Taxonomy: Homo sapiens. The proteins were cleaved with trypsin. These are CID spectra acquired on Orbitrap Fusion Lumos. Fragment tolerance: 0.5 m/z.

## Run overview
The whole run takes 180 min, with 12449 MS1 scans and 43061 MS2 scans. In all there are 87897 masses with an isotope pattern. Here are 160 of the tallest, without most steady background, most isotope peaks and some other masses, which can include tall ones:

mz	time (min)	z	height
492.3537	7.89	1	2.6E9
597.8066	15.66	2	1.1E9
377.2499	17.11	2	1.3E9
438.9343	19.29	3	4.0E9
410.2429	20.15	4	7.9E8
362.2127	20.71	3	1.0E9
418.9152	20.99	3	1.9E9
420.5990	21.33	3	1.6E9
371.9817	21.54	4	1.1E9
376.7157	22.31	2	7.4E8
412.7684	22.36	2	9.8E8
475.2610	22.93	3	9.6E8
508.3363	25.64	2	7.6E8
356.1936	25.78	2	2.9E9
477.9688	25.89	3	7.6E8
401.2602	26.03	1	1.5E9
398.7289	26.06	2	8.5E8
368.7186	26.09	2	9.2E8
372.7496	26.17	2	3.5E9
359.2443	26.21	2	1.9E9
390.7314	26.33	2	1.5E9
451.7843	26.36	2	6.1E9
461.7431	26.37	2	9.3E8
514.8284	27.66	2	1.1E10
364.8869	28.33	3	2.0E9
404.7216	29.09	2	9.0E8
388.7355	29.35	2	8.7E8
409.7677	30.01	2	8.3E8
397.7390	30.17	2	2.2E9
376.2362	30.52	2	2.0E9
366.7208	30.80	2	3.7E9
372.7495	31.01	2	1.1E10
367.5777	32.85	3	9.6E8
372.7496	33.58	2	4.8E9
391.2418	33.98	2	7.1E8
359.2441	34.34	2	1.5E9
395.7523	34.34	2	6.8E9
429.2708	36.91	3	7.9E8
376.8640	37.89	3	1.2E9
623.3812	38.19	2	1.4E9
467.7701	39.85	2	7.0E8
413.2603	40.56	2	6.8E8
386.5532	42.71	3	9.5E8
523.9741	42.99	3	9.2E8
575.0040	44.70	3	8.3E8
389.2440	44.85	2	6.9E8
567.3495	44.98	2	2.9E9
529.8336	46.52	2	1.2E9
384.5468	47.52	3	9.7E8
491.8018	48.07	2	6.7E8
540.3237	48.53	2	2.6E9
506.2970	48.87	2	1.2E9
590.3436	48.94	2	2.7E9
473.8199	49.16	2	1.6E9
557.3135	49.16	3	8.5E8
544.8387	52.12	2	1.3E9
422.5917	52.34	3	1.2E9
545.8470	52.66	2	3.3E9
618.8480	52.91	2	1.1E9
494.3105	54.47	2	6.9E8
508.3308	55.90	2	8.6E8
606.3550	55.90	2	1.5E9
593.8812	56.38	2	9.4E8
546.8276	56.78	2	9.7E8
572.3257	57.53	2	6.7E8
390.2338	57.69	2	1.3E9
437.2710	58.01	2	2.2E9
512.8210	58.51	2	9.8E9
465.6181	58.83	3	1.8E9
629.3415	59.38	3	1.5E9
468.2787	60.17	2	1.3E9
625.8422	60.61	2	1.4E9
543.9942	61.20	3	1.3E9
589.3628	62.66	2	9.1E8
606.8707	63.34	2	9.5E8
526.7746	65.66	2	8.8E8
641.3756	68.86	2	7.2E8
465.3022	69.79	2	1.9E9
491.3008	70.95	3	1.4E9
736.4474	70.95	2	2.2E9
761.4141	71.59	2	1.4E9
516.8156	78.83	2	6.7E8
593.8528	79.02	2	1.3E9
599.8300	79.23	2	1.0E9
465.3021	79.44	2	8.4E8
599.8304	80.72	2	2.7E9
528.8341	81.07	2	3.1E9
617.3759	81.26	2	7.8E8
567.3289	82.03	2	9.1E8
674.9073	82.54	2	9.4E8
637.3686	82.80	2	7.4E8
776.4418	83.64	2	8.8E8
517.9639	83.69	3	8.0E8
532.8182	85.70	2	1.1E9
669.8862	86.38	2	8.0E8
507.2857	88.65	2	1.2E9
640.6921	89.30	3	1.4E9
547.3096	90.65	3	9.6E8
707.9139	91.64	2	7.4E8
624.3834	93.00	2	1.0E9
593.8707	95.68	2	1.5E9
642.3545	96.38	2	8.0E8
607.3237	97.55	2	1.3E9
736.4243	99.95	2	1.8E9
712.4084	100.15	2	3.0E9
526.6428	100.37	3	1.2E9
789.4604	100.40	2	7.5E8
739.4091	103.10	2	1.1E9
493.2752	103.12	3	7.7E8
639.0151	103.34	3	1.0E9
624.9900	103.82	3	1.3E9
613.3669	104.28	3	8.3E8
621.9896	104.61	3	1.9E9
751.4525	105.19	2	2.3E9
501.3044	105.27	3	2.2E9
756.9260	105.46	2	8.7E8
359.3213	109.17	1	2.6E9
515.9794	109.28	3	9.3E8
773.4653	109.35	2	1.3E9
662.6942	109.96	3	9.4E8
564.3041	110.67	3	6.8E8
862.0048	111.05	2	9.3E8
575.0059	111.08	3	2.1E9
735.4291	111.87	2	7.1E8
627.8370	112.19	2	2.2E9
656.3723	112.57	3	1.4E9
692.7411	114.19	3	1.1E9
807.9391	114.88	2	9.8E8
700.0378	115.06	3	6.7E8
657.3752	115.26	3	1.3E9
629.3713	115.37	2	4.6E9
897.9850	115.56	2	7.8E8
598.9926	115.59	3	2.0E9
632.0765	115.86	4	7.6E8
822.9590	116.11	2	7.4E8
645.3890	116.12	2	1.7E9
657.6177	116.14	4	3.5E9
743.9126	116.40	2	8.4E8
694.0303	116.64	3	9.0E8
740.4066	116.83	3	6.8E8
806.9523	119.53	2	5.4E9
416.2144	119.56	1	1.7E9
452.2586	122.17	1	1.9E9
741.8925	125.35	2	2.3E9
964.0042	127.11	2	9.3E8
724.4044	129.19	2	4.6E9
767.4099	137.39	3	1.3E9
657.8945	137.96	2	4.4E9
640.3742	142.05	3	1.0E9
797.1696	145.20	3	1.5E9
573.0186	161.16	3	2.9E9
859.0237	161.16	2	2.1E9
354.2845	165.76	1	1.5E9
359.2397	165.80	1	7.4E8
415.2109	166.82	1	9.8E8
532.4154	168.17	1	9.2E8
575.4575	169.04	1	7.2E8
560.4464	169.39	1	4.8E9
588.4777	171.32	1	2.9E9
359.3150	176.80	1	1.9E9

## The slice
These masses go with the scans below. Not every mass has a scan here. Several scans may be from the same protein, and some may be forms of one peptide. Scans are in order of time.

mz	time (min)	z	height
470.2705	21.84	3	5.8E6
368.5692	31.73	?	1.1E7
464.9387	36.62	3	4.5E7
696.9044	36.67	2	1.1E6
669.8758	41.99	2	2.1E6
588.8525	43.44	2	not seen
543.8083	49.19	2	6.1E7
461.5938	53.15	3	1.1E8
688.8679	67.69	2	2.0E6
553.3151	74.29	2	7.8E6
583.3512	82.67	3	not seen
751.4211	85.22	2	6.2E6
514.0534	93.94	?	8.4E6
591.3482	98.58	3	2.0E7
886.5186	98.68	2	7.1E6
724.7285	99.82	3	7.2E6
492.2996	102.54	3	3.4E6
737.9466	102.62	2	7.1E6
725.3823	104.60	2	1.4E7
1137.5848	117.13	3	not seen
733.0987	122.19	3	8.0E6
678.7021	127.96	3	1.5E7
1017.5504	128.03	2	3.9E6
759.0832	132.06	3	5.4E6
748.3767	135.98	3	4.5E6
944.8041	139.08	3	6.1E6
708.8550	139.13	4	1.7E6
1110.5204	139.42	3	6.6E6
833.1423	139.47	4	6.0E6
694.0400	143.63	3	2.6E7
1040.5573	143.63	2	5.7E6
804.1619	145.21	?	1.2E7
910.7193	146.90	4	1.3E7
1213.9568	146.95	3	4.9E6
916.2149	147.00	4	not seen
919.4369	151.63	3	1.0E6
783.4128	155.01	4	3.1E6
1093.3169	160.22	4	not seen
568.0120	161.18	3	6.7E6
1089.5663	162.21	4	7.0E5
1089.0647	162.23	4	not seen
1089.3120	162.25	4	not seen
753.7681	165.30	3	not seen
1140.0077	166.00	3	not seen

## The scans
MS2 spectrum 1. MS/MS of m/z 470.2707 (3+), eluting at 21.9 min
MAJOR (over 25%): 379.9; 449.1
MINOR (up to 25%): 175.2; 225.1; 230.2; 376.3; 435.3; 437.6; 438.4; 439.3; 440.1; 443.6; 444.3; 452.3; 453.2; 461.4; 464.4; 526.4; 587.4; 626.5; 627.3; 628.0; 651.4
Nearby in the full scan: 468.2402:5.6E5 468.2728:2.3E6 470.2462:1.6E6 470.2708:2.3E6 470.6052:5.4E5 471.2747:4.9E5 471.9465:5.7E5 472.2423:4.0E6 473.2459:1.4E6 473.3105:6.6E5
Peptide call: [+229.1629]-RTVGDQM[+15.9949]K[+229.1629], strong
Protein: Pre-mRNA-processing factor 6 (PRPF6, O94906)
Ion assignments:
mz,ion
379.9,b5²⁺
464.4,parent-H2O³⁺
626.5,b4-NH3
651.4,y3

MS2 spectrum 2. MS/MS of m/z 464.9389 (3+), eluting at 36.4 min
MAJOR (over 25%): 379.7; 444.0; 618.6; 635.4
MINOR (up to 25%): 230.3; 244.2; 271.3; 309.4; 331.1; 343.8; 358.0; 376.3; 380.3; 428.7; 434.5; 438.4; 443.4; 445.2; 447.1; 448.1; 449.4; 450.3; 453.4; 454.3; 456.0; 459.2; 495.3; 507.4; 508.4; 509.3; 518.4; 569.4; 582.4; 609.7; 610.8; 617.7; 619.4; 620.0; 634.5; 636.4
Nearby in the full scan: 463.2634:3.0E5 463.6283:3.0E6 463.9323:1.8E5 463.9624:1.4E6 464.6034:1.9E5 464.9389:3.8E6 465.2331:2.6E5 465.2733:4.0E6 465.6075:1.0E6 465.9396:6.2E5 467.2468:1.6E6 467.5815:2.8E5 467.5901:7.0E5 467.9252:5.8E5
Peptide call: [+229.1629]-RTVGDQMK[+229.1629], very strong
Protein: Pre-mRNA-processing factor 6 (PRPF6, O94906)
Ion assignments:
mz,ion
376.3,y1
379.7,b5²⁺
444.0,b6²⁺
459.2,parent-H2O³⁺
507.4,y2
508.4,y2 isotope
569.4,b3-NH3
635.4,y3
636.4,y3 isotope

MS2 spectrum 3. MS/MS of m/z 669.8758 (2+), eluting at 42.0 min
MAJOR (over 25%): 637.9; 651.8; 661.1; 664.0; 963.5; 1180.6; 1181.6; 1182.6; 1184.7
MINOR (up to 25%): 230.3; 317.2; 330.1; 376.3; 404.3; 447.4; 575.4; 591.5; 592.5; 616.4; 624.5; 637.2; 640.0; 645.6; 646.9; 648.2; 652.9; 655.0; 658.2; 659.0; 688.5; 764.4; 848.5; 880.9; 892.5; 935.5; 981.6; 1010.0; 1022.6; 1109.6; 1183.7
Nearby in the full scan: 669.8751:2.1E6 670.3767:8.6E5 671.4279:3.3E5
Peptide call: [+229.1629]-SSSC[+57.0215]LQAK[+229.1629], very strong
Protein: Nesprin-2 (SYNE2, Q8WXH0)
Ion assignments:
mz,ion
317.2,b1
376.3,y1 or a2
404.3,b2
447.4,y2
575.4,y3
661.1,parent-H2O²⁺
688.5,y4
764.4,b5
848.5,y5
892.5,b6
935.5,y6
963.5,b7
1022.6,y7

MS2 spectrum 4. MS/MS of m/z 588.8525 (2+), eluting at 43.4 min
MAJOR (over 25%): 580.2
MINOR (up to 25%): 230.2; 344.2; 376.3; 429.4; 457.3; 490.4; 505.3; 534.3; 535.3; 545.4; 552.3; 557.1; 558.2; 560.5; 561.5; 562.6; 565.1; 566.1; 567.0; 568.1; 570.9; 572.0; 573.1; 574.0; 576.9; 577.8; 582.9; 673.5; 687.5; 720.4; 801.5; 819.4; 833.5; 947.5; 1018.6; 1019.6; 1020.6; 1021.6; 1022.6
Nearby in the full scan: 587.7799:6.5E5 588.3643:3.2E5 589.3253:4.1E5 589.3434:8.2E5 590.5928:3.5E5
Peptide call: [+229.1629]-NELGASK[+229.1629], very weak; alternatively [+229.1629]-GGESAGLK[+229.1629], very weak
The fragments do not clearly separate these candidates.
Ion assignments under the best match:
mz,ion
344.2,b1
376.3,y1
534.3,y3
558.2,a3
580.2,parent-H2O²⁺
687.5,y5-NH3
801.5,b6
833.5,y6

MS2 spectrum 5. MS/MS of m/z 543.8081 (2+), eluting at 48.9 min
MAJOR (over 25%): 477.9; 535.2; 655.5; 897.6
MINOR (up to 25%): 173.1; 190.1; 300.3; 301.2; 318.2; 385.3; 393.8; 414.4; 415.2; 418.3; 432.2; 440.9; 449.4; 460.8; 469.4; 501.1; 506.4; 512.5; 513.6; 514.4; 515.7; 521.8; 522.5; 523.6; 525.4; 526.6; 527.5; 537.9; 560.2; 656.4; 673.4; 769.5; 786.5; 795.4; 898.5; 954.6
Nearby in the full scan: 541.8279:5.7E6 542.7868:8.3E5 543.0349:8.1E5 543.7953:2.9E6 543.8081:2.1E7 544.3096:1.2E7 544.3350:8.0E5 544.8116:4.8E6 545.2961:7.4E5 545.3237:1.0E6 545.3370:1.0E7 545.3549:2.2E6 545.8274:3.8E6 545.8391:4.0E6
Peptide call: [+229.1629]-AILQNQGN, very strong
Protein: DNA dC->dU-editing enzyme APOBEC-3B (APOBEC3B, Q9UH17) (or a close relative)
Ion assignments:
mz,ion
173.1,y2-NH3
190.1,y2
300.3,y3-H2O
301.2,b1
318.2,y3
414.4,b2
432.2,y4
527.5,b3
535.2,parent-H2O²⁺
560.2,y5
655.5,b4
673.4,y6
769.5,b5
786.5,y7
897.6,b6
898.5,b6 isotope
954.6,b7

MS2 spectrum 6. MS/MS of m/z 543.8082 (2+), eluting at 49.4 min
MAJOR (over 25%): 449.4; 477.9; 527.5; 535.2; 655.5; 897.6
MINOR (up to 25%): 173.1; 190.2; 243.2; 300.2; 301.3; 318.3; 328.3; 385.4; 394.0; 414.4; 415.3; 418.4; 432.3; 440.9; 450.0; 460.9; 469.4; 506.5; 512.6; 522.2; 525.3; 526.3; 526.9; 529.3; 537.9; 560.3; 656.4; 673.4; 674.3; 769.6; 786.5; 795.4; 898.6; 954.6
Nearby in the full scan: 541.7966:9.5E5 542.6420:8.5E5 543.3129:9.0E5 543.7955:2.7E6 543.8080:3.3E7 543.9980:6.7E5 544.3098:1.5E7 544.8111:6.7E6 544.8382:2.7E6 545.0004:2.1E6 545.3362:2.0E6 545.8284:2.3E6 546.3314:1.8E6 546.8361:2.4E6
Same precursor as scan 5. The peaks in common include that scan's b6, b7, y2, y3, y4, y5, y6 and y7.
Peptide call: [+229.1629]-AILQNQGN, very strong
Protein: DNA dC->dU-editing enzyme APOBEC-3B (APOBEC3B, Q9UH17) (or a close relative)
Ion assignments:
mz,ion
173.1,y2-NH3
190.2,y2
300.2,y3-H2O
301.3,b1
318.3,y3
414.4,b2
432.3,y4
527.5,b3
535.2,parent-H2O²⁺
560.3,y5
655.5,b4
673.4,y6
674.3,y6 isotope
769.6,b5
786.5,y7
897.6,b6
898.6,b6 isotope
954.6,b7

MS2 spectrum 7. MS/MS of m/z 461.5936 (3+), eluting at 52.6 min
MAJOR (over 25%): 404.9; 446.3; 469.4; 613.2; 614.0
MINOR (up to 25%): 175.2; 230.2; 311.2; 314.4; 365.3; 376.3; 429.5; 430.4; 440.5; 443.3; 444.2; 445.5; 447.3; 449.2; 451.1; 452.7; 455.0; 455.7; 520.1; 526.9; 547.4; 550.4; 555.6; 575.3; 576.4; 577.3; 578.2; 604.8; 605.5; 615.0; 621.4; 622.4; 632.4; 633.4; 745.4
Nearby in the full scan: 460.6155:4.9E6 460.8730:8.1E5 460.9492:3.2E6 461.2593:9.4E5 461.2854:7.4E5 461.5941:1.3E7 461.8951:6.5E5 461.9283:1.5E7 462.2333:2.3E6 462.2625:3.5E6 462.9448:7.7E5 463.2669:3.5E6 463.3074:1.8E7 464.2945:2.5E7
Peptide call: unassigned

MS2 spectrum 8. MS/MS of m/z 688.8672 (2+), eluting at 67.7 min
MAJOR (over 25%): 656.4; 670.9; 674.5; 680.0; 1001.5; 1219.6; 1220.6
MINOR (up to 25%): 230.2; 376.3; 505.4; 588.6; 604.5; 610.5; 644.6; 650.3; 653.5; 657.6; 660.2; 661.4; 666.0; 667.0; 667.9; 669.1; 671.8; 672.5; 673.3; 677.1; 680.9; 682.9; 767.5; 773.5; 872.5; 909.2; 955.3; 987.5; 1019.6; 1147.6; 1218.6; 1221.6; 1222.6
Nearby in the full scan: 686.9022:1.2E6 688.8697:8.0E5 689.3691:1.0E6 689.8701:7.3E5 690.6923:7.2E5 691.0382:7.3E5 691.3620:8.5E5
Peptide call: [+229.1629]-C[+57.0215]GYYVEK[+229.1629], strong
Protein: tRNA:m(4)X modification enzyme TRM13 homolog (TRMT13, Q9NUP7)
Ion assignments:
mz,ion
376.3,y1
505.4,y2
604.5,y3
610.5,b3
680.0,parent-H2O²⁺
767.5,y4
773.5,b4
872.5,b5
987.5,y6
1001.5,b6

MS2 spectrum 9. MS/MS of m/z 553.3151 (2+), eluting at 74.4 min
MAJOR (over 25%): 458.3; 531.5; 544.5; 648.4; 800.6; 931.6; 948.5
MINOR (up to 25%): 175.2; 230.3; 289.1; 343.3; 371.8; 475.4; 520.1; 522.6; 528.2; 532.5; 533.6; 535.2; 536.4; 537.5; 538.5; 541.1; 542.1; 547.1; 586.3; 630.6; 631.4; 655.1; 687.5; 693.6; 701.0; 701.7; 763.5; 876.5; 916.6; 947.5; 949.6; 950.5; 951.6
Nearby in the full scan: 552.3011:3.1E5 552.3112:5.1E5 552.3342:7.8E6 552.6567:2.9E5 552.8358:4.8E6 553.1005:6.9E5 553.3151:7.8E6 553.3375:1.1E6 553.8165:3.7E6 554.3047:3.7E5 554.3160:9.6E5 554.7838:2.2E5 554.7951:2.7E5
Peptide call: [+229.1629]-LDQTIMR, very strong
Protein: SWI/SNF-related matrix-associated actin-dependent regulator of chromatin subfamily D member 1 (SMARCD1, Q96GM5) (or a close relative)
Ion assignments:
mz,ion
175.2,y1
289.1,y2-NH3
343.3,b1
458.3,b2
544.5,parent-H2O²⁺
586.3,b3
648.4,y5
687.5,b4
763.5,y6
800.6,b5
931.6,b6

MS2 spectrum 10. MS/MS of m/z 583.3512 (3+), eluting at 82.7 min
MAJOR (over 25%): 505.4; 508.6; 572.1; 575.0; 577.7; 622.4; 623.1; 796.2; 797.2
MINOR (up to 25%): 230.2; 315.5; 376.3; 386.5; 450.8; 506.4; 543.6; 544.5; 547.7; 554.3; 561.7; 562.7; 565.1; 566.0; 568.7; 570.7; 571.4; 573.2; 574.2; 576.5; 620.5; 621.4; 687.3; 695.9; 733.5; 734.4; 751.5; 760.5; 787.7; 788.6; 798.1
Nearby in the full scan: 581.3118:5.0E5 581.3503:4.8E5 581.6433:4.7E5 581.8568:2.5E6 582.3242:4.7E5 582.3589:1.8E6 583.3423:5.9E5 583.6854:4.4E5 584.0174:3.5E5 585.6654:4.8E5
Peptide call: [+229.1629]-K[+229.1629]ALEDIDEK[+229.1629], very strong
Protein: Nesprin-2 (SYNE2, Q8WXH0)
Ion assignments:
mz,ion
376.3,y1
386.5,b3²⁺
450.8,b4²⁺
505.4,y2
506.4,y2 isotope
508.6,b5²⁺
565.1,b6²⁺
577.7,parent-H2O³⁺
620.5,y3
622.4,b7²⁺
687.3,b8²⁺
733.5,y4
734.4,y4 isotope

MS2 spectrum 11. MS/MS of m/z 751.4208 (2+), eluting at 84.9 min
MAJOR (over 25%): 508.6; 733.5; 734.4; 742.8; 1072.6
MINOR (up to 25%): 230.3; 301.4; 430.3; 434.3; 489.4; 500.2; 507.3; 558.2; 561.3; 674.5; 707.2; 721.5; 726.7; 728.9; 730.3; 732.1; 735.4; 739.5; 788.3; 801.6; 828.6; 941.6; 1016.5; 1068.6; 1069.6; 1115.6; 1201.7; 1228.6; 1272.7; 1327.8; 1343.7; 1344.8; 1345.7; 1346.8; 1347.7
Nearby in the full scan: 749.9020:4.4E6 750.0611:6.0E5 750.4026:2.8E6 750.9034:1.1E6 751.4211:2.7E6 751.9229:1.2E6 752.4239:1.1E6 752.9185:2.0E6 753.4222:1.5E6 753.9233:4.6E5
Peptide call: [+229.1629]-AEMINNNVIVR, very strong
Protein: tRNA-splicing endonuclease subunit Sen2 (TSEN2, Q8NCE0)
Ion assignments:
mz,ion
301.4,b1
430.3,b2
561.3,b3
674.5,b4
742.8,parent-H2O²⁺
788.3,b5
828.6,y7
941.6,y8
1016.5,b7
1072.6,y9
1115.6,b8
1201.7,y10
1228.6,b9
1327.8,b10

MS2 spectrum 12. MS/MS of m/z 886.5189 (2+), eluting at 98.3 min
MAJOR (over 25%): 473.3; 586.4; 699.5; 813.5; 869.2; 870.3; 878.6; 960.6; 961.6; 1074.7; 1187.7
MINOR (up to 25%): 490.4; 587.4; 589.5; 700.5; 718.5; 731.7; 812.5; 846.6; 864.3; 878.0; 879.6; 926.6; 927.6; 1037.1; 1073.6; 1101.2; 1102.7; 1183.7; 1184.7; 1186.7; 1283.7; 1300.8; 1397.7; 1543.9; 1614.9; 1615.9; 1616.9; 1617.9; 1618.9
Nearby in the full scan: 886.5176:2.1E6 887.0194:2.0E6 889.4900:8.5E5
Peptide call: [+229.1629]-NELLLNQEVNK[+229.1629], very strong
Protein: Nesprin-2 (SYNE2, Q8WXH0)
Ion assignments:
mz,ion
473.3,b2
490.4,y2
586.4,b3
587.4,b3 isotope
589.5,y3
699.5,b4
718.5,y4
812.5,b5
846.6,y5
926.6,b6
960.6,y6
1073.6,y7
1183.7,b8
1186.7,y8

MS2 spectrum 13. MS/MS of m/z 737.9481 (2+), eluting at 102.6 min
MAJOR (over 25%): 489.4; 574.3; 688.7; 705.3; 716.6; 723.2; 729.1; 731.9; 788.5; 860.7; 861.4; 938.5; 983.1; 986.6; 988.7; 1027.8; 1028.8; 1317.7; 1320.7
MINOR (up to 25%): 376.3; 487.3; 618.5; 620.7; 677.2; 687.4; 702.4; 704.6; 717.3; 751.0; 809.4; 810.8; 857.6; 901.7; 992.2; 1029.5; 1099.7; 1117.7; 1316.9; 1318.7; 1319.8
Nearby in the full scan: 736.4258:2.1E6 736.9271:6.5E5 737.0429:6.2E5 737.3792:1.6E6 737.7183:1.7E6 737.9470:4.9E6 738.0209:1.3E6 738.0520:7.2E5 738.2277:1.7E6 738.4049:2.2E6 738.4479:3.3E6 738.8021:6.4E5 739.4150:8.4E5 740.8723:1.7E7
Peptide call: [+229.1629]-QESLGLELK[+229.1629], very strong
Protein: Zinc finger protein 318 (ZNF318, Q5VUA4)
Ion assignments:
mz,ion
376.3,y1
487.3,b2
489.4,y2
574.3,b3
618.5,y3
687.4,b4
729.1,parent-H2O²⁺
788.5,y5
857.6,b6
901.7,y6
986.6,b7
988.7,y7
1099.7,b8
1117.7,y8

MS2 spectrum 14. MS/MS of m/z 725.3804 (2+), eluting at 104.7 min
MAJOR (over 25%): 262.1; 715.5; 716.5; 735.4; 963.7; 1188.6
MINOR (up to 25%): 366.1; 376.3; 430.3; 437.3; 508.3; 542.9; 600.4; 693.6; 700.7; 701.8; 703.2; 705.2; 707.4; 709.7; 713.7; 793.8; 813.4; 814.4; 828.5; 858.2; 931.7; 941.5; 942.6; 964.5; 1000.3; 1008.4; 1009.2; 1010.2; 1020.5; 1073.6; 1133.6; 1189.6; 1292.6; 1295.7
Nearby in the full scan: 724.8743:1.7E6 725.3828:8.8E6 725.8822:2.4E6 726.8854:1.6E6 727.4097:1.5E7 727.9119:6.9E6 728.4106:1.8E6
Peptide call: [+229.1629]-SLGLDINMDSR, very strong
Protein: Centromere protein N (CENPN, Q96H22)
Ion assignments:
mz,ion
262.1,y2
430.3,b2
508.3,y4
600.4,b4
715.5,b5
735.4,y6
828.5,b6
942.6,b7
963.7,y8
1020.5,y9
1073.6,b8
1133.6,y10
1188.6,b9
1189.6,b9 isotope

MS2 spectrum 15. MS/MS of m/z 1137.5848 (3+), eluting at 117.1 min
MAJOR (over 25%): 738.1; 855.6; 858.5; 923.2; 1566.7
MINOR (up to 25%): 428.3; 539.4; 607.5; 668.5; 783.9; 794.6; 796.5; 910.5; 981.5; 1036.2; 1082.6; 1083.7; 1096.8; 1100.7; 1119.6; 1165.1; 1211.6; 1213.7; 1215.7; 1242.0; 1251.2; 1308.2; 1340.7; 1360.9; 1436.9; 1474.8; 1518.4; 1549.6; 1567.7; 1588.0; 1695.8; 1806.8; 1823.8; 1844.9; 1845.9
Peptide call: [+229.1629]-RLLGADSATVFNIQEPEEETANQEYK[+229.1629], very strong
Protein: Palladin (PALLD, Q8WX93)
Ion assignments:
mz,ion
428.3,b6²⁺
539.4,y2
607.5,b10²⁺
668.5,y3
738.1,b12²⁺
783.9,y11²⁺
794.6,b13²⁺
796.5,y4
855.6,b6
858.5,b14²⁺
910.5,y5
923.2,b15²⁺
981.5,y6
1036.2,b17²⁺
1082.6,y7
1083.7,y7 isotope
1100.7,b18²⁺
1165.1,b19²⁺
1211.6,y8
1213.7,b10
1215.7,b20²⁺
1251.2,b21²⁺
1308.2,b22²⁺
1340.7,y9
1360.9,b11
1436.9,b24²⁺
1474.8,b12
1518.4,b25²⁺
1566.7,y11
1567.7,y11 isotope
1588.0,b13
1695.8,y12
1806.8,y13-NH3
1823.8,y13
1844.9,b15
1845.9,b15 isotope

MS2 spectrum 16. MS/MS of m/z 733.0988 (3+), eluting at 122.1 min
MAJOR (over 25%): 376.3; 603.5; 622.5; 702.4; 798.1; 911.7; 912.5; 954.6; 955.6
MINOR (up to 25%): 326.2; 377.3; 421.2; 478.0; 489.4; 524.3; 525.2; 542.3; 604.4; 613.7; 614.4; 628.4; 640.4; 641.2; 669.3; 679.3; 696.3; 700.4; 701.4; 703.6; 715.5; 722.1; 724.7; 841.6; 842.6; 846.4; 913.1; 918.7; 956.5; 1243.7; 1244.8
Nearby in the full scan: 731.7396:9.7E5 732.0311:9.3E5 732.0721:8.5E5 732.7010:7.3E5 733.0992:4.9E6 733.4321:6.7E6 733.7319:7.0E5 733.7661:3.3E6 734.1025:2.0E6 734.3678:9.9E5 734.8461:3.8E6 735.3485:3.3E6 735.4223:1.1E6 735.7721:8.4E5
Peptide call: [+229.1629]-AVVEVNIPVESEVNLK[+229.1629], very strong
Protein: Lymphoid-specific helicase (HELLS, Q9NRZ9)
Ion assignments:
mz,ion
376.3,y1
377.3,y1 isotope
421.2,b6²⁺
478.0,b7²⁺
489.4,y2
524.3,y7²⁺
603.5,y3
604.4,y3 isotope
622.5,y9²⁺
628.4,b4
640.4,b10²⁺
679.3,y10²⁺
702.4,y4
703.6,y4 isotope
798.1,b13²⁺
841.6,b6
842.6,b6 isotope
911.7,b15²⁺
918.7,y6
954.6,b7
955.6,b7 isotope
1243.7,y9
1244.8,y9 isotope

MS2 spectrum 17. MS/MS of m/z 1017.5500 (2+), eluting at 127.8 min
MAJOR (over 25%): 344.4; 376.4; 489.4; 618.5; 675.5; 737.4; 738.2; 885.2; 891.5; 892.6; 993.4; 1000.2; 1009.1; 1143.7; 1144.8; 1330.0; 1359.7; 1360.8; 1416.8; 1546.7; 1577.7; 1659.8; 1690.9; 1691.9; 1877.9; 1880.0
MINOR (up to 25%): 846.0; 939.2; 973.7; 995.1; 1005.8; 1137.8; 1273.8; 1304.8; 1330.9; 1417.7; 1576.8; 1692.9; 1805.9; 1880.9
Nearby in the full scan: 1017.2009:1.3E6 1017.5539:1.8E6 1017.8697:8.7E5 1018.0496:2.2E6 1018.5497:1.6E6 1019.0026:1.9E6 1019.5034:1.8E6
Peptide call: [+229.1629]-NPSFSEEPWLEIK[+229.1629], very strong
Protein: Nesprin-2 (SYNE2, Q8WXH0)
Ion assignments:
mz,ion
344.4,b1
376.4,y1
489.4,y2
618.5,y3
675.5,b4
846.0,y12²⁺
891.5,b6
892.6,b6 isotope
1143.7,y7
1359.7,y9
1416.8,b10
1417.7,b10 isotope
1576.8,y11-NH3
1690.9,y12

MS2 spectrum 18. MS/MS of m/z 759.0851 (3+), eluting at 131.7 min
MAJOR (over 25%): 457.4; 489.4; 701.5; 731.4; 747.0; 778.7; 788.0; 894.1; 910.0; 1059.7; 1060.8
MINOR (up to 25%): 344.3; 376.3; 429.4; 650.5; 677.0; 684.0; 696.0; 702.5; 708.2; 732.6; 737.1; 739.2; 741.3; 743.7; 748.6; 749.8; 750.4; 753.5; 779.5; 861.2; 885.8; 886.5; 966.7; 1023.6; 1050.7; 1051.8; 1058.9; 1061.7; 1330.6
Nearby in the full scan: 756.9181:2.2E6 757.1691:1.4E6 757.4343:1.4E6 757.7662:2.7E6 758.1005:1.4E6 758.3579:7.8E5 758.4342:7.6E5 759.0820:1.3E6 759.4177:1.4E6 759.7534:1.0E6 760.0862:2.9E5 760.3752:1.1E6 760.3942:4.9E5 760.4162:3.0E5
Peptide call: [+229.1629]-NLPPEEQMISALPDIK[+229.1629] with a sodium ion in place of a proton (+21.982 Da) (unlocalised), strong
Protein: Protein phosphatase 1G (PPM1G, O15355)
Ion assignments:
mz,ion
344.3,b1
376.3,y1
429.4,a2
457.4,b2
489.4,y2
696.0,b10²⁺
701.5,y4
702.5,y4 isotope
731.4,b11²⁺
748.6,y11²⁺
753.5,parent-H2O³⁺
788.0,b12²⁺
885.8,y6
894.1,b14²⁺
910.0,y14²⁺
966.7,y15²⁺
1059.7,b7
1060.8,b7 isotope

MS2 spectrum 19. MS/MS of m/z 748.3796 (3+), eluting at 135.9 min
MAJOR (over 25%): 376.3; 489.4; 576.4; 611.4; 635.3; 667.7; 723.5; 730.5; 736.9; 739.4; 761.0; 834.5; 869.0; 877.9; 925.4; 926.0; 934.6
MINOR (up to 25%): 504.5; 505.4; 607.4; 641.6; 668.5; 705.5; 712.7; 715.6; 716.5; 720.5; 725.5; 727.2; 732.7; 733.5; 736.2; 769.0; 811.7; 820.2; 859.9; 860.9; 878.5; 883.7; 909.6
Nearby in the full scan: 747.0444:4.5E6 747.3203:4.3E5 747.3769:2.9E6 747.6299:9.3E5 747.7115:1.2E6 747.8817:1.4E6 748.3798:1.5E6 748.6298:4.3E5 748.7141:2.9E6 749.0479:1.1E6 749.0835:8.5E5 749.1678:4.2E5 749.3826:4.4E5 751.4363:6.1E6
Peptide call: [+229.1629]-GDDTSC[+57.0215]ENLLDAFSIK[+229.1629], strong
Protein: Nesprin-2 (SYNE2, Q8WXH0)
Ion assignments:
mz,ion
376.3,y1
489.4,y2
576.4,y3
611.4,b9²⁺
667.7,b10²⁺
705.5,b5 or y4-H2O
723.5,y4
725.5,b11²⁺
761.0,b12²⁺
834.5,b13²⁺
869.0,b14-H2O²⁺
877.9,b14²⁺
909.6,y6
934.6,b15²⁺

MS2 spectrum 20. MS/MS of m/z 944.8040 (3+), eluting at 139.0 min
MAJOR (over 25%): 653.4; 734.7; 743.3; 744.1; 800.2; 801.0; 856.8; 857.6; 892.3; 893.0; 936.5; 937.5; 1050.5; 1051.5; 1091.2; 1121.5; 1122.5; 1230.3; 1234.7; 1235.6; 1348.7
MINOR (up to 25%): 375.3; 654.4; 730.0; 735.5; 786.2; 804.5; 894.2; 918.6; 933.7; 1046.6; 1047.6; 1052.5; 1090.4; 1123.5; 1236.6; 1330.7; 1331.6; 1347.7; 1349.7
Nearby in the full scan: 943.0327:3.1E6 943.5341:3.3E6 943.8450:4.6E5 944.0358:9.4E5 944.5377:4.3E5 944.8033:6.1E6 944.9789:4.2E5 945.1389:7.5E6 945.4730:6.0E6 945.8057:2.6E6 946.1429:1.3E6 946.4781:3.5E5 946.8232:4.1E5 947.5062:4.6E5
Peptide call: [+229.1629]-STEAWIENTSHLLANPADYDSLR, very strong
Protein: Nesprin-2 (SYNE2, Q8WXH0)
Ion assignments:
mz,ion
375.3,y3
653.4,y5
654.4,y5 isotope
743.3,b11²⁺ or y13²⁺
786.2,y14²⁺
800.2,b12²⁺
804.5,b5
856.8,b13²⁺
892.3,b14²⁺
936.5,y8
937.5,y8 isotope
1046.6,b7
1050.5,y9
1090.4,b18²⁺
1121.5,y10
1234.7,y11
1330.7,b10-H2O or y12-NH3
1347.7,y12
1348.7,b10
1349.7,b10 isotope

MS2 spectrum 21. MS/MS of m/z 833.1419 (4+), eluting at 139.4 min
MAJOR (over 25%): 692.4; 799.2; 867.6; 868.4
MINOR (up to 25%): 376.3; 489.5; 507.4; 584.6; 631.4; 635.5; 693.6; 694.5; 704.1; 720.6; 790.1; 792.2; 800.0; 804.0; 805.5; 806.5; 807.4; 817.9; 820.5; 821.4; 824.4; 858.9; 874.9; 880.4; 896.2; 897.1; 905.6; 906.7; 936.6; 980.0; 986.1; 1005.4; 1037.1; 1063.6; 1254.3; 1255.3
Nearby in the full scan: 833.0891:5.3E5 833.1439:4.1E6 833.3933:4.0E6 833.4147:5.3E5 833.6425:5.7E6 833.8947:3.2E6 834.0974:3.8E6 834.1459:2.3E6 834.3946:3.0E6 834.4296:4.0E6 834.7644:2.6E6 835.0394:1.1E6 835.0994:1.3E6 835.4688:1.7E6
Peptide call: [+229.1629]-ASPDGYDC[+57.0215]YFDNVGGEFSNTVIGQMK[+229.1629], strong
Protein: Prostaglandin reductase 1 (PTGR1, Q14914)
Ion assignments:
mz,ion
376.3,y1
507.4,y2
635.5,y3
692.4,y4
693.6,y4 isotope
790.1,y13-H2O²⁺
799.2,y13²⁺
805.5,y5
806.5,y5 isotope
817.9,b12²⁺
820.5,b6
867.6,b13²⁺
896.2,b14²⁺
905.6,y15²⁺
980.0,b16-H2O²⁺
1254.3,b21-H2O²⁺

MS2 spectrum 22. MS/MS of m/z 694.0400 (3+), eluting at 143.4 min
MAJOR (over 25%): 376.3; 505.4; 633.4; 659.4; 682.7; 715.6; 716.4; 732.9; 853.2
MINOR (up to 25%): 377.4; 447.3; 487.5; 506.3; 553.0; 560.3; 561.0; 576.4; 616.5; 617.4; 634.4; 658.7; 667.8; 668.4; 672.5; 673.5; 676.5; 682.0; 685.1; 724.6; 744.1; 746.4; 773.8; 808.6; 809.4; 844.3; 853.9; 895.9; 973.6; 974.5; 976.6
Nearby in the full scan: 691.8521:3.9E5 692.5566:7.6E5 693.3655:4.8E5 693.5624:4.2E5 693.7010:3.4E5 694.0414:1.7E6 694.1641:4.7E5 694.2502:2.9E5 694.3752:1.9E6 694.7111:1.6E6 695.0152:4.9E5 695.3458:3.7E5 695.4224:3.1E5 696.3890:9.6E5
Peptide call: [+229.1629]-AMLDELAMETLQEK[+229.1629], strong
Protein: GRIP1-associated protein 1 (GRIPAP1, Q4V328)
Ion assignments:
mz,ion
376.3,y1
377.4,y1 isotope
487.5,b7²⁺
505.4,y2
506.3,y2 isotope
553.0,b8²⁺
617.4,b9²⁺
633.4,y3
634.4,y3 isotope
667.8,b10²⁺
715.6,b11-H2O²⁺
724.6,b11²⁺
746.4,y4
853.2,b13²⁺
973.6,b7
974.5,b7 isotope
976.6,y6

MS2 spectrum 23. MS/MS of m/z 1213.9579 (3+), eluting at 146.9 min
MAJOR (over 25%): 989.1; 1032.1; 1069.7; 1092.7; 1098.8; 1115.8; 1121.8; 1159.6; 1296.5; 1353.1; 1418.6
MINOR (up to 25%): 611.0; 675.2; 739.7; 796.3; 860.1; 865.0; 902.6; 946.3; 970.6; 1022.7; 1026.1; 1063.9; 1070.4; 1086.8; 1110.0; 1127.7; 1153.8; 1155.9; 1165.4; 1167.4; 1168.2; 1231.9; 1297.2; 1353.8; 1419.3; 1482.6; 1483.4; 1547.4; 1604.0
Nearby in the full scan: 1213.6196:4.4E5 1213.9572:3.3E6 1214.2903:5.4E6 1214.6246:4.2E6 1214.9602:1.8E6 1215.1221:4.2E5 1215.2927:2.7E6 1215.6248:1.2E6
Peptide call: [+229.1629]-LEQNQQHLQELQQEK[+229.1629]EELMQELSSLE, strong
Protein: Lys-63-specific deubiquitinase BRCC36 (BRCC3, P46736)
Ion assignments:
mz,ion
611.0,b8²⁺
675.2,b9²⁺
739.7,b10²⁺
796.3,b11²⁺
860.1,b12²⁺
970.6,b6
1069.7,b22³⁺
1167.4,b15²⁺
1231.9,b16²⁺
1296.5,b17²⁺
1353.1,b18²⁺
1418.6,b19²⁺
1482.6,b20²⁺

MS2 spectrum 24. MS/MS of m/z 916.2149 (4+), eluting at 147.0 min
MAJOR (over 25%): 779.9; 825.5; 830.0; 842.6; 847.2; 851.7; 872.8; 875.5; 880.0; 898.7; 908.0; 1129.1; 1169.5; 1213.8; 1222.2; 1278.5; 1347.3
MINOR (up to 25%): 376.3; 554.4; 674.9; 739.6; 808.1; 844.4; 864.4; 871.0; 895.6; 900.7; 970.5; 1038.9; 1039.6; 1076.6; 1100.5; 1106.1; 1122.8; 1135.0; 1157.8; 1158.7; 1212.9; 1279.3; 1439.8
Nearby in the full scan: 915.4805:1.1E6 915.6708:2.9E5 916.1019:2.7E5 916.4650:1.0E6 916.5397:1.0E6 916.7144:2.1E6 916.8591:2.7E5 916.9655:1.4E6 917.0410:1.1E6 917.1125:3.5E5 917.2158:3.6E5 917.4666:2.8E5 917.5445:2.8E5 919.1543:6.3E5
Peptide call: unassigned

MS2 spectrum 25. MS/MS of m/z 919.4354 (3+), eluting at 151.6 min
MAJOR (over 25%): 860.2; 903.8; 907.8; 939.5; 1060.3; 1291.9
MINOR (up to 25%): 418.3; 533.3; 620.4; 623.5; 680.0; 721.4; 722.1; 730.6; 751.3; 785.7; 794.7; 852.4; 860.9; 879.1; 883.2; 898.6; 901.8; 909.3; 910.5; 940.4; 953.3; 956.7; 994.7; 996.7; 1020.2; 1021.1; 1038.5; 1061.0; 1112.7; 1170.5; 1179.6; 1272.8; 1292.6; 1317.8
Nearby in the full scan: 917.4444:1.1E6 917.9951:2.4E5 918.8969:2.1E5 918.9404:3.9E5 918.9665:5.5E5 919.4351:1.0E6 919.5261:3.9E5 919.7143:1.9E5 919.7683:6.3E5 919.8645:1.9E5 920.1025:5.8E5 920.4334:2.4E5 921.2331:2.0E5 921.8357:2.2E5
Peptide call: [+229.1629]-VLQC[+57.0215]QEEELTQMVSTMSDGWR, strong
Protein: BTB/POZ domain-containing protein KCTD17 (KCTD17, Q8N5Z5)
Ion assignments:
mz,ion
418.3,y3
533.3,y4
620.4,y5
623.5,b8²⁺
680.0,b9²⁺
721.4,b10-H2O²⁺
730.6,b10²⁺ or b4
751.3,y6
794.7,b11²⁺
852.4,y7
860.2,b12²⁺
939.5,y8
940.4,y8 isotope
953.3,b14²⁺
994.7,b15-H2O²⁺
1038.5,y9
1060.3,b16-H2O²⁺
1112.7,b17²⁺
1291.9,b20²⁺

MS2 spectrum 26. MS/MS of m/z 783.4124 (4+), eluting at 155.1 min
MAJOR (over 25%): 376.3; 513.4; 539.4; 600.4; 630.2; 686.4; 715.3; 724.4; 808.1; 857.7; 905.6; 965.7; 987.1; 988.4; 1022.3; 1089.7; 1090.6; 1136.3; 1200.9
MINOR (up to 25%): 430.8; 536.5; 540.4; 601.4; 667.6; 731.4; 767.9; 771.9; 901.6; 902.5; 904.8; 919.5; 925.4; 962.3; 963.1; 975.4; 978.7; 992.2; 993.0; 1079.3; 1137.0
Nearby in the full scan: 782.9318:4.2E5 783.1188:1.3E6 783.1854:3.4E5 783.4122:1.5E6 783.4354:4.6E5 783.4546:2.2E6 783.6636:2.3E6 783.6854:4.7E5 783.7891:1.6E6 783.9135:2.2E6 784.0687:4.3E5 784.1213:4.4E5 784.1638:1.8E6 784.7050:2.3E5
Peptide call: [+229.1629]-ESLQSVDVLREEVSEILDEMSHK[+229.1629], very strong
Protein: Dihydroxyacetone phosphate acyltransferase (GNPAT, O15228)
Ion assignments:
mz,ion
376.3,y1
430.8,y5²⁺
513.4,y2
600.4,y3
601.4,y3 isotope
715.3,y16³⁺
731.4,y4
808.1,b12²⁺
857.7,b13²⁺
965.7,b15²⁺
975.4,y6
988.4,b7
1022.3,b16²⁺
1136.3,b18²⁺
1200.9,b19²⁺

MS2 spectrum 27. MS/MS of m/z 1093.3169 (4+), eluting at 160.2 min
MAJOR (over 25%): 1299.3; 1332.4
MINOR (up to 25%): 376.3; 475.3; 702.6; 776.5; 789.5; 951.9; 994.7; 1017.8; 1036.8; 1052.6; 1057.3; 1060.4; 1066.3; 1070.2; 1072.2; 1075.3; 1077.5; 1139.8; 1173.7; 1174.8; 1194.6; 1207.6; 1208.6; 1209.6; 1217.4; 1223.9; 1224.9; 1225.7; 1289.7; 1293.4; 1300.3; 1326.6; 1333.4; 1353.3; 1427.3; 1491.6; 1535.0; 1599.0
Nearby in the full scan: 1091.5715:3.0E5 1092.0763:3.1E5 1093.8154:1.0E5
Peptide call: [+229.1629]-ENIEEFAM[+15.9949]GPEEAVK[+229.1629]EAVEQFESQGVDLSNIVK[+229.1629] selected as M+1, strong
Protein: Armadillo repeat-containing protein 6 (ARMC6, Q6NXE6)
Ion assignments:
mz,ion
376.3,y1
475.3,y2
702.6,y4
789.5,y5
1017.8,y7
1075.3,b15²⁺
1139.8,b16²⁺
1173.7,y9
1174.8,b17²⁺
1224.9,b18²⁺
1299.3,b31³⁺ or y31³⁺
1353.3,b20²⁺
1491.6,b22²⁺
1535.0,b23²⁺
1599.0,b24²⁺

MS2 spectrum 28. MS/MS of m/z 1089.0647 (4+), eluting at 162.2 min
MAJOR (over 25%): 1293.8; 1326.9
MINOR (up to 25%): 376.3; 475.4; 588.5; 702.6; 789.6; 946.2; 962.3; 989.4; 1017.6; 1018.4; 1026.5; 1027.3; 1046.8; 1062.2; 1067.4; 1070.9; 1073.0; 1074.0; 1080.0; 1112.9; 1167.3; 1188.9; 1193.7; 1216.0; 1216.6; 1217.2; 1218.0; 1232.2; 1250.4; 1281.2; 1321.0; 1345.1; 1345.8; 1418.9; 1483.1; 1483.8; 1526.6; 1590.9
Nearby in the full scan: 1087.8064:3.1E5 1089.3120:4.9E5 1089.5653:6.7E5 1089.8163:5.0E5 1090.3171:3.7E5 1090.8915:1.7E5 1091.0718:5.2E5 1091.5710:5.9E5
Peptide call: [+229.1629]-ENIEEFAMGPEEAVK[+229.1629]EAVEQFESQGVDLSNIVK[+229.1629], very strong
Protein: Armadillo repeat-containing protein 6 (ARMC6, Q6NXE6)
Ion assignments:
mz,ion
376.3,y1
475.4,y2
588.5,y3
702.6,y4
789.6,y5
1017.6,y7
1018.4,y7 isotope
1046.8,y17²⁺
1067.4,b15²⁺
1167.3,b17²⁺
1193.7,b8
1216.6,b18²⁺
1345.1,b20²⁺
1418.9,b21²⁺
1483.1,b22²⁺
1590.9,b24²⁺

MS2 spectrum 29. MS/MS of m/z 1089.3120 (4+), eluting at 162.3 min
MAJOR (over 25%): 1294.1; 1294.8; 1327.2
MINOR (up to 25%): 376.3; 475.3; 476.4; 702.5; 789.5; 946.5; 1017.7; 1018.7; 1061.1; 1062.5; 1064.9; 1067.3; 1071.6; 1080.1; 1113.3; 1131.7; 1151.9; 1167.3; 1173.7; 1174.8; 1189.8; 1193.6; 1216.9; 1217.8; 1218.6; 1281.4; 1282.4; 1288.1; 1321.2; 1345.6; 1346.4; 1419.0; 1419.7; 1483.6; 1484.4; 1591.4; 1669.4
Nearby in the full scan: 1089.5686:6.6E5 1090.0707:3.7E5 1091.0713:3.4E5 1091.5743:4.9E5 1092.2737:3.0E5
Compared with scan 28, this peptide measures about 0.99 Da heavier. The peaks in common include scan 28's b20²⁺, b22²⁺, b24²⁺, y1, y2, y4, y5 and y7.
Peptide call: [+229.1629]-ENIEEFAMGPEEAVK[+229.1629]EAVEQ[+0.9840]FESQGVDLSNIVK[+229.1629], weak; alternatively [+229.1629]-ENIEEFAMGPEEAVK[+229.1629]EAVEQFESQ[+0.9840]GVDLSNIVK[+229.1629], very weak; alternatively [+229.1629]-EN[+0.9840]IEEFAMGPEEAVK[+229.1629]EAVEQFESQGVDLSNIVK[+229.1629], very weak
These differ only in where the modification sits.
Protein: Armadillo repeat-containing protein 6 (ARMC6, Q6NXE6), if the peptide is right
Ion assignments under the best match:
mz,ion
376.3,y1
475.3,y2
476.4,y2 isotope
702.5,y4
789.5,y5
1017.7,y7
1062.5,b7
1131.7,b16²⁺
1167.3,b17²⁺
1173.7,y9
1174.8,y9 isotope
1193.6,b8
1216.9,b18²⁺
1294.8,y31³⁺
1345.6,b20²⁺
1483.6,b22²⁺
1591.4,b24²⁺
1669.4,b26²⁺

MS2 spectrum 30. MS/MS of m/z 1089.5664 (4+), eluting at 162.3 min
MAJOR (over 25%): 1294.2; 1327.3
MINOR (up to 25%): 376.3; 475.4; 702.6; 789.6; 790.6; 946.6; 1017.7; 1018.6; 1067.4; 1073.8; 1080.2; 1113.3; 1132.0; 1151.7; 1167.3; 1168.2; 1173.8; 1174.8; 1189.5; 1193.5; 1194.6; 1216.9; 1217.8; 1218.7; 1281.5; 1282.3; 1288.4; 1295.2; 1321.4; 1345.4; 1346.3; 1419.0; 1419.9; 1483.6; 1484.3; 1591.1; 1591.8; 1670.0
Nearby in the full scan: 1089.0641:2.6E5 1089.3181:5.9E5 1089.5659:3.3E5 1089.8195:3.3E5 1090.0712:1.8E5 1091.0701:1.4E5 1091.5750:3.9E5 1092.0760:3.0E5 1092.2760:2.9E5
Peptide call: [+229.1629]-ENIEEFAMGPEEAVK[+229.1629]EAVEQFESQGVDLSNIVK[+229.1629] selected as M+2, moderate; alternatively [+229.1629]-EN[+0.9840]IEEFAMGPEEAVK[+229.1629]EAVEQFESQGVDLSNIVK[+229.1629] selected as M+1, very weak
The 1 Da shift has two readings: isotope or deamidation.
Protein: Armadillo repeat-containing protein 6 (ARMC6, Q6NXE6)
Ion assignments under the best match:
mz,ion
376.3,y1
475.4,y2
702.6,y4
789.6,y5
790.6,y5 isotope
1017.7,y7
1018.6,y7 isotope
1067.4,b15²⁺
1167.3,b17²⁺
1173.8,y9
1174.8,y9 isotope
1193.5,b8
1194.6,b8 isotope
1216.9,b18²⁺
1294.2,y31³⁺
1345.4,b20²⁺
1419.0,b21²⁺
1483.6,b22²⁺
1591.1,b24²⁺

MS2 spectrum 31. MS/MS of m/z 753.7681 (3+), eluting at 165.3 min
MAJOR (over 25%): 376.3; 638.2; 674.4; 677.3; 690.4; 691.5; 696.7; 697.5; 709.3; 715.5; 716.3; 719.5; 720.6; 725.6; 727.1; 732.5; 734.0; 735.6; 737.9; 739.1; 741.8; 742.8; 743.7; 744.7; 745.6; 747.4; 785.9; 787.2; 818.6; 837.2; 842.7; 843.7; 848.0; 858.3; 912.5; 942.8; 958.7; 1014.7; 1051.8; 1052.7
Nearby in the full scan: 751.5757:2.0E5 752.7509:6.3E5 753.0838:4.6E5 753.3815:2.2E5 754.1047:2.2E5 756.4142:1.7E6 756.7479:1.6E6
Peptide call: [+229.1629]-VFPLLLC[+57.0215]ITLNGLC[+57.0215]ALGR, weak
Protein: Gasdermin-E (GSDME, O60443), if the peptide is right
Ion assignments:
mz,ion
674.4,y12²⁺
785.9,b12²⁺
787.2,y14²⁺
842.7,b13²⁺
912.5,b6
1014.7,b16²⁺

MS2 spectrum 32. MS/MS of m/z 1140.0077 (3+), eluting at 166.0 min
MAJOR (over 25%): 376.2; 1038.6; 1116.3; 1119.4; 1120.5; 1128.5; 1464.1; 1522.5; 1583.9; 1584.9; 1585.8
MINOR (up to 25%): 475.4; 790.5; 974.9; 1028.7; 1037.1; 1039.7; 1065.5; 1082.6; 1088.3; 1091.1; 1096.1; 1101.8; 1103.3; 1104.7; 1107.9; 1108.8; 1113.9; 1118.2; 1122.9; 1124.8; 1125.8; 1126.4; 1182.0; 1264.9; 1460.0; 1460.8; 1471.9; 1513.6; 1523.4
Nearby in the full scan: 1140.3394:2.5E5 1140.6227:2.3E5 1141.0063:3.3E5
Peptide call: [+229.1629]-LAMLSGILLGNGTLPATILTSLFTDSLVK[+229.1629], strong
Protein: eIF5-mimic protein 1 (BZW2, Q9Y6E2)
Ion assignments:
mz,ion
376.2,y1
475.4,y2
790.5,y5
974.9,y16²⁺ or b18-H2O²⁺
1028.7,b8
1038.6,y7
1039.7,y7 isotope
1091.1,b20²⁺
1101.8,y19-H2O²⁺
1182.0,b22-H2O²⁺
1583.9,b14
1584.9,b14 isotope

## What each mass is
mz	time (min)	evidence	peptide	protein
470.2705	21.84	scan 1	[+229.1629]-RTVGDQM[+15.9949]K[+229.1629]	PRPF6
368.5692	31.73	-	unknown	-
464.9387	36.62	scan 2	[+229.1629]-RTVGDQMK[+229.1629]	PRPF6
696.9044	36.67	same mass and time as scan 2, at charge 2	[+229.1629]-RTVGDQMK[+229.1629]	PRPF6
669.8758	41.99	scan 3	[+229.1629]-SSSC[+57.0215]LQAK[+229.1629]	SYNE2
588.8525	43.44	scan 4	[+229.1629]-NELGASK[+229.1629] (only a guess)	-
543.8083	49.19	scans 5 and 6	[+229.1629]-AILQNQGN	APOBEC3B (or a close relative)
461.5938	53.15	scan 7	unknown	-
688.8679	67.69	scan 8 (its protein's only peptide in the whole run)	[+229.1629]-C[+57.0215]GYYVEK[+229.1629]	TRMT13 (rests on one peptide)
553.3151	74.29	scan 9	[+229.1629]-LDQTIMR	SMARCD1 (or a close relative)
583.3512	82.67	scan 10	[+229.1629]-K[+229.1629]ALEDIDEK[+229.1629]	SYNE2
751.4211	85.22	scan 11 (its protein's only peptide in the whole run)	[+229.1629]-AEMINNNVIVR	TSEN2 (rests on one peptide)
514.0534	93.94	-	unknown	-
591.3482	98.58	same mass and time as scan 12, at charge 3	[+229.1629]-NELLLNQEVNK[+229.1629]	SYNE2
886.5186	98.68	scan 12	[+229.1629]-NELLLNQEVNK[+229.1629]	SYNE2
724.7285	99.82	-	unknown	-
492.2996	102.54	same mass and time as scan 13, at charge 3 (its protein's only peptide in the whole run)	[+229.1629]-QESLGLELK[+229.1629]	ZNF318 (rests on one peptide)
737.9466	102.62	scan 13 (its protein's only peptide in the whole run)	[+229.1629]-QESLGLELK[+229.1629]	ZNF318 (rests on one peptide)
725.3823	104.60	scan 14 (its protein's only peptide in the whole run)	[+229.1629]-SLGLDINMDSR	CENPN (rests on one peptide)
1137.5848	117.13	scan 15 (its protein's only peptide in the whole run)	[+229.1629]-RLLGADSATVFNIQEPEEETANQEYK[+229.1629]	PALLD (rests on one peptide)
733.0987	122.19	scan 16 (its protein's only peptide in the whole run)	[+229.1629]-AVVEVNIPVESEVNLK[+229.1629]	HELLS (rests on one peptide)
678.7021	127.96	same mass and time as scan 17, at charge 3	[+229.1629]-NPSFSEEPWLEIK[+229.1629]	SYNE2
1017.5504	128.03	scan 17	[+229.1629]-NPSFSEEPWLEIK[+229.1629]	SYNE2
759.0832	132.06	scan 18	[+229.1629]-NLPPEEQMISALPDIK[+229.1629] + a sodium ion in place of a proton (+21.982 Da) (site open)	PPM1G
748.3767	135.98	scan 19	[+229.1629]-GDDTSC[+57.0215]ENLLDAFSIK[+229.1629]	SYNE2
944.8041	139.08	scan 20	[+229.1629]-STEAWIENTSHLLANPADYDSLR	SYNE2
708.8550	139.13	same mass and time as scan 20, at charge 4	[+229.1629]-STEAWIENTSHLLANPADYDSLR	SYNE2
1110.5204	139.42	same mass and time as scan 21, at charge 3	[+229.1629]-ASPDGYDC[+57.0215]YFDNVGGEFSNTVIGQMK[+229.1629]	PTGR1
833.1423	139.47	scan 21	[+229.1629]-ASPDGYDC[+57.0215]YFDNVGGEFSNTVIGQMK[+229.1629]	PTGR1
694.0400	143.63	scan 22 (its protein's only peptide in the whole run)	[+229.1629]-AMLDELAMETLQEK[+229.1629]	GRIPAP1 (rests on one peptide)
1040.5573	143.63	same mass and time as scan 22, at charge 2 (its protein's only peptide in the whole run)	[+229.1629]-AMLDELAMETLQEK[+229.1629]	GRIPAP1 (rests on one peptide)
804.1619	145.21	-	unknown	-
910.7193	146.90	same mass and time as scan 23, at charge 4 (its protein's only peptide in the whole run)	[+229.1629]-LEQNQQHLQELQQEK[+229.1629]EELMQELSSLE	BRCC3 (rests on one peptide)
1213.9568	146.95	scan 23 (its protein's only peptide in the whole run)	[+229.1629]-LEQNQQHLQELQQEK[+229.1629]EELMQELSSLE	BRCC3 (rests on one peptide)
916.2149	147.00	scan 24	unknown	-
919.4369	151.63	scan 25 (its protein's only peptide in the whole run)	[+229.1629]-VLQC[+57.0215]QEEELTQMVSTMSDGWR	KCTD17 (rests on one peptide)
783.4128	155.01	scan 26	[+229.1629]-ESLQSVDVLREEVSEILDEMSHK[+229.1629]	GNPAT
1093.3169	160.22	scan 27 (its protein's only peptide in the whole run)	[+229.1629]-ENIEEFAM[+15.9949]GPEEAVK[+229.1629]EAVEQFESQGVDLSNIVK[+229.1629] selected as M+1	ARMC6 (rests on one peptide)
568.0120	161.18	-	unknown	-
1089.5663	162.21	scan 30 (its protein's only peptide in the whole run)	[+229.1629]-ENIEEFAMGPEEAVK[+229.1629]EAVEQFESQGVDLSNIVK[+229.1629] selected as M+2 (uncertain)	ARMC6 (rests on one peptide)
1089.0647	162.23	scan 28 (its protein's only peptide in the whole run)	[+229.1629]-ENIEEFAMGPEEAVK[+229.1629]EAVEQFESQGVDLSNIVK[+229.1629]	ARMC6 (rests on one peptide)
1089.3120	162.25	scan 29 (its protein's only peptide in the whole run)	[+229.1629]-ENIEEFAMGPEEAVK[+229.1629]EAVEQ[+0.9840]FESQGVDLSNIVK[+229.1629] (uncertain)	ARMC6, if the peptide is right (rests on one peptide)
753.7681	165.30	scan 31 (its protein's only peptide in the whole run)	[+229.1629]-VFPLLLC[+57.0215]ITLNGLC[+57.0215]ALGR (uncertain)	GSDME, if the peptide is right (rests on one peptide)
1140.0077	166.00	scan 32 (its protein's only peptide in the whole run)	[+229.1629]-LAMLSGILLGNGTLPATILTSLFTDSLVK[+229.1629]	BZW2 (rests on one peptide)

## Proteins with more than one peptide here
- Scans 3, 10, 12, 17, 19 and 20: 6 peptides of Nesprin-2 (SYNE2, Q8WXH0). These scans cover residues 1148-1155, 1394-1409, 2215-2227, 2965-2975, 3666-3674 and 3796-3818 of its 6885 residues.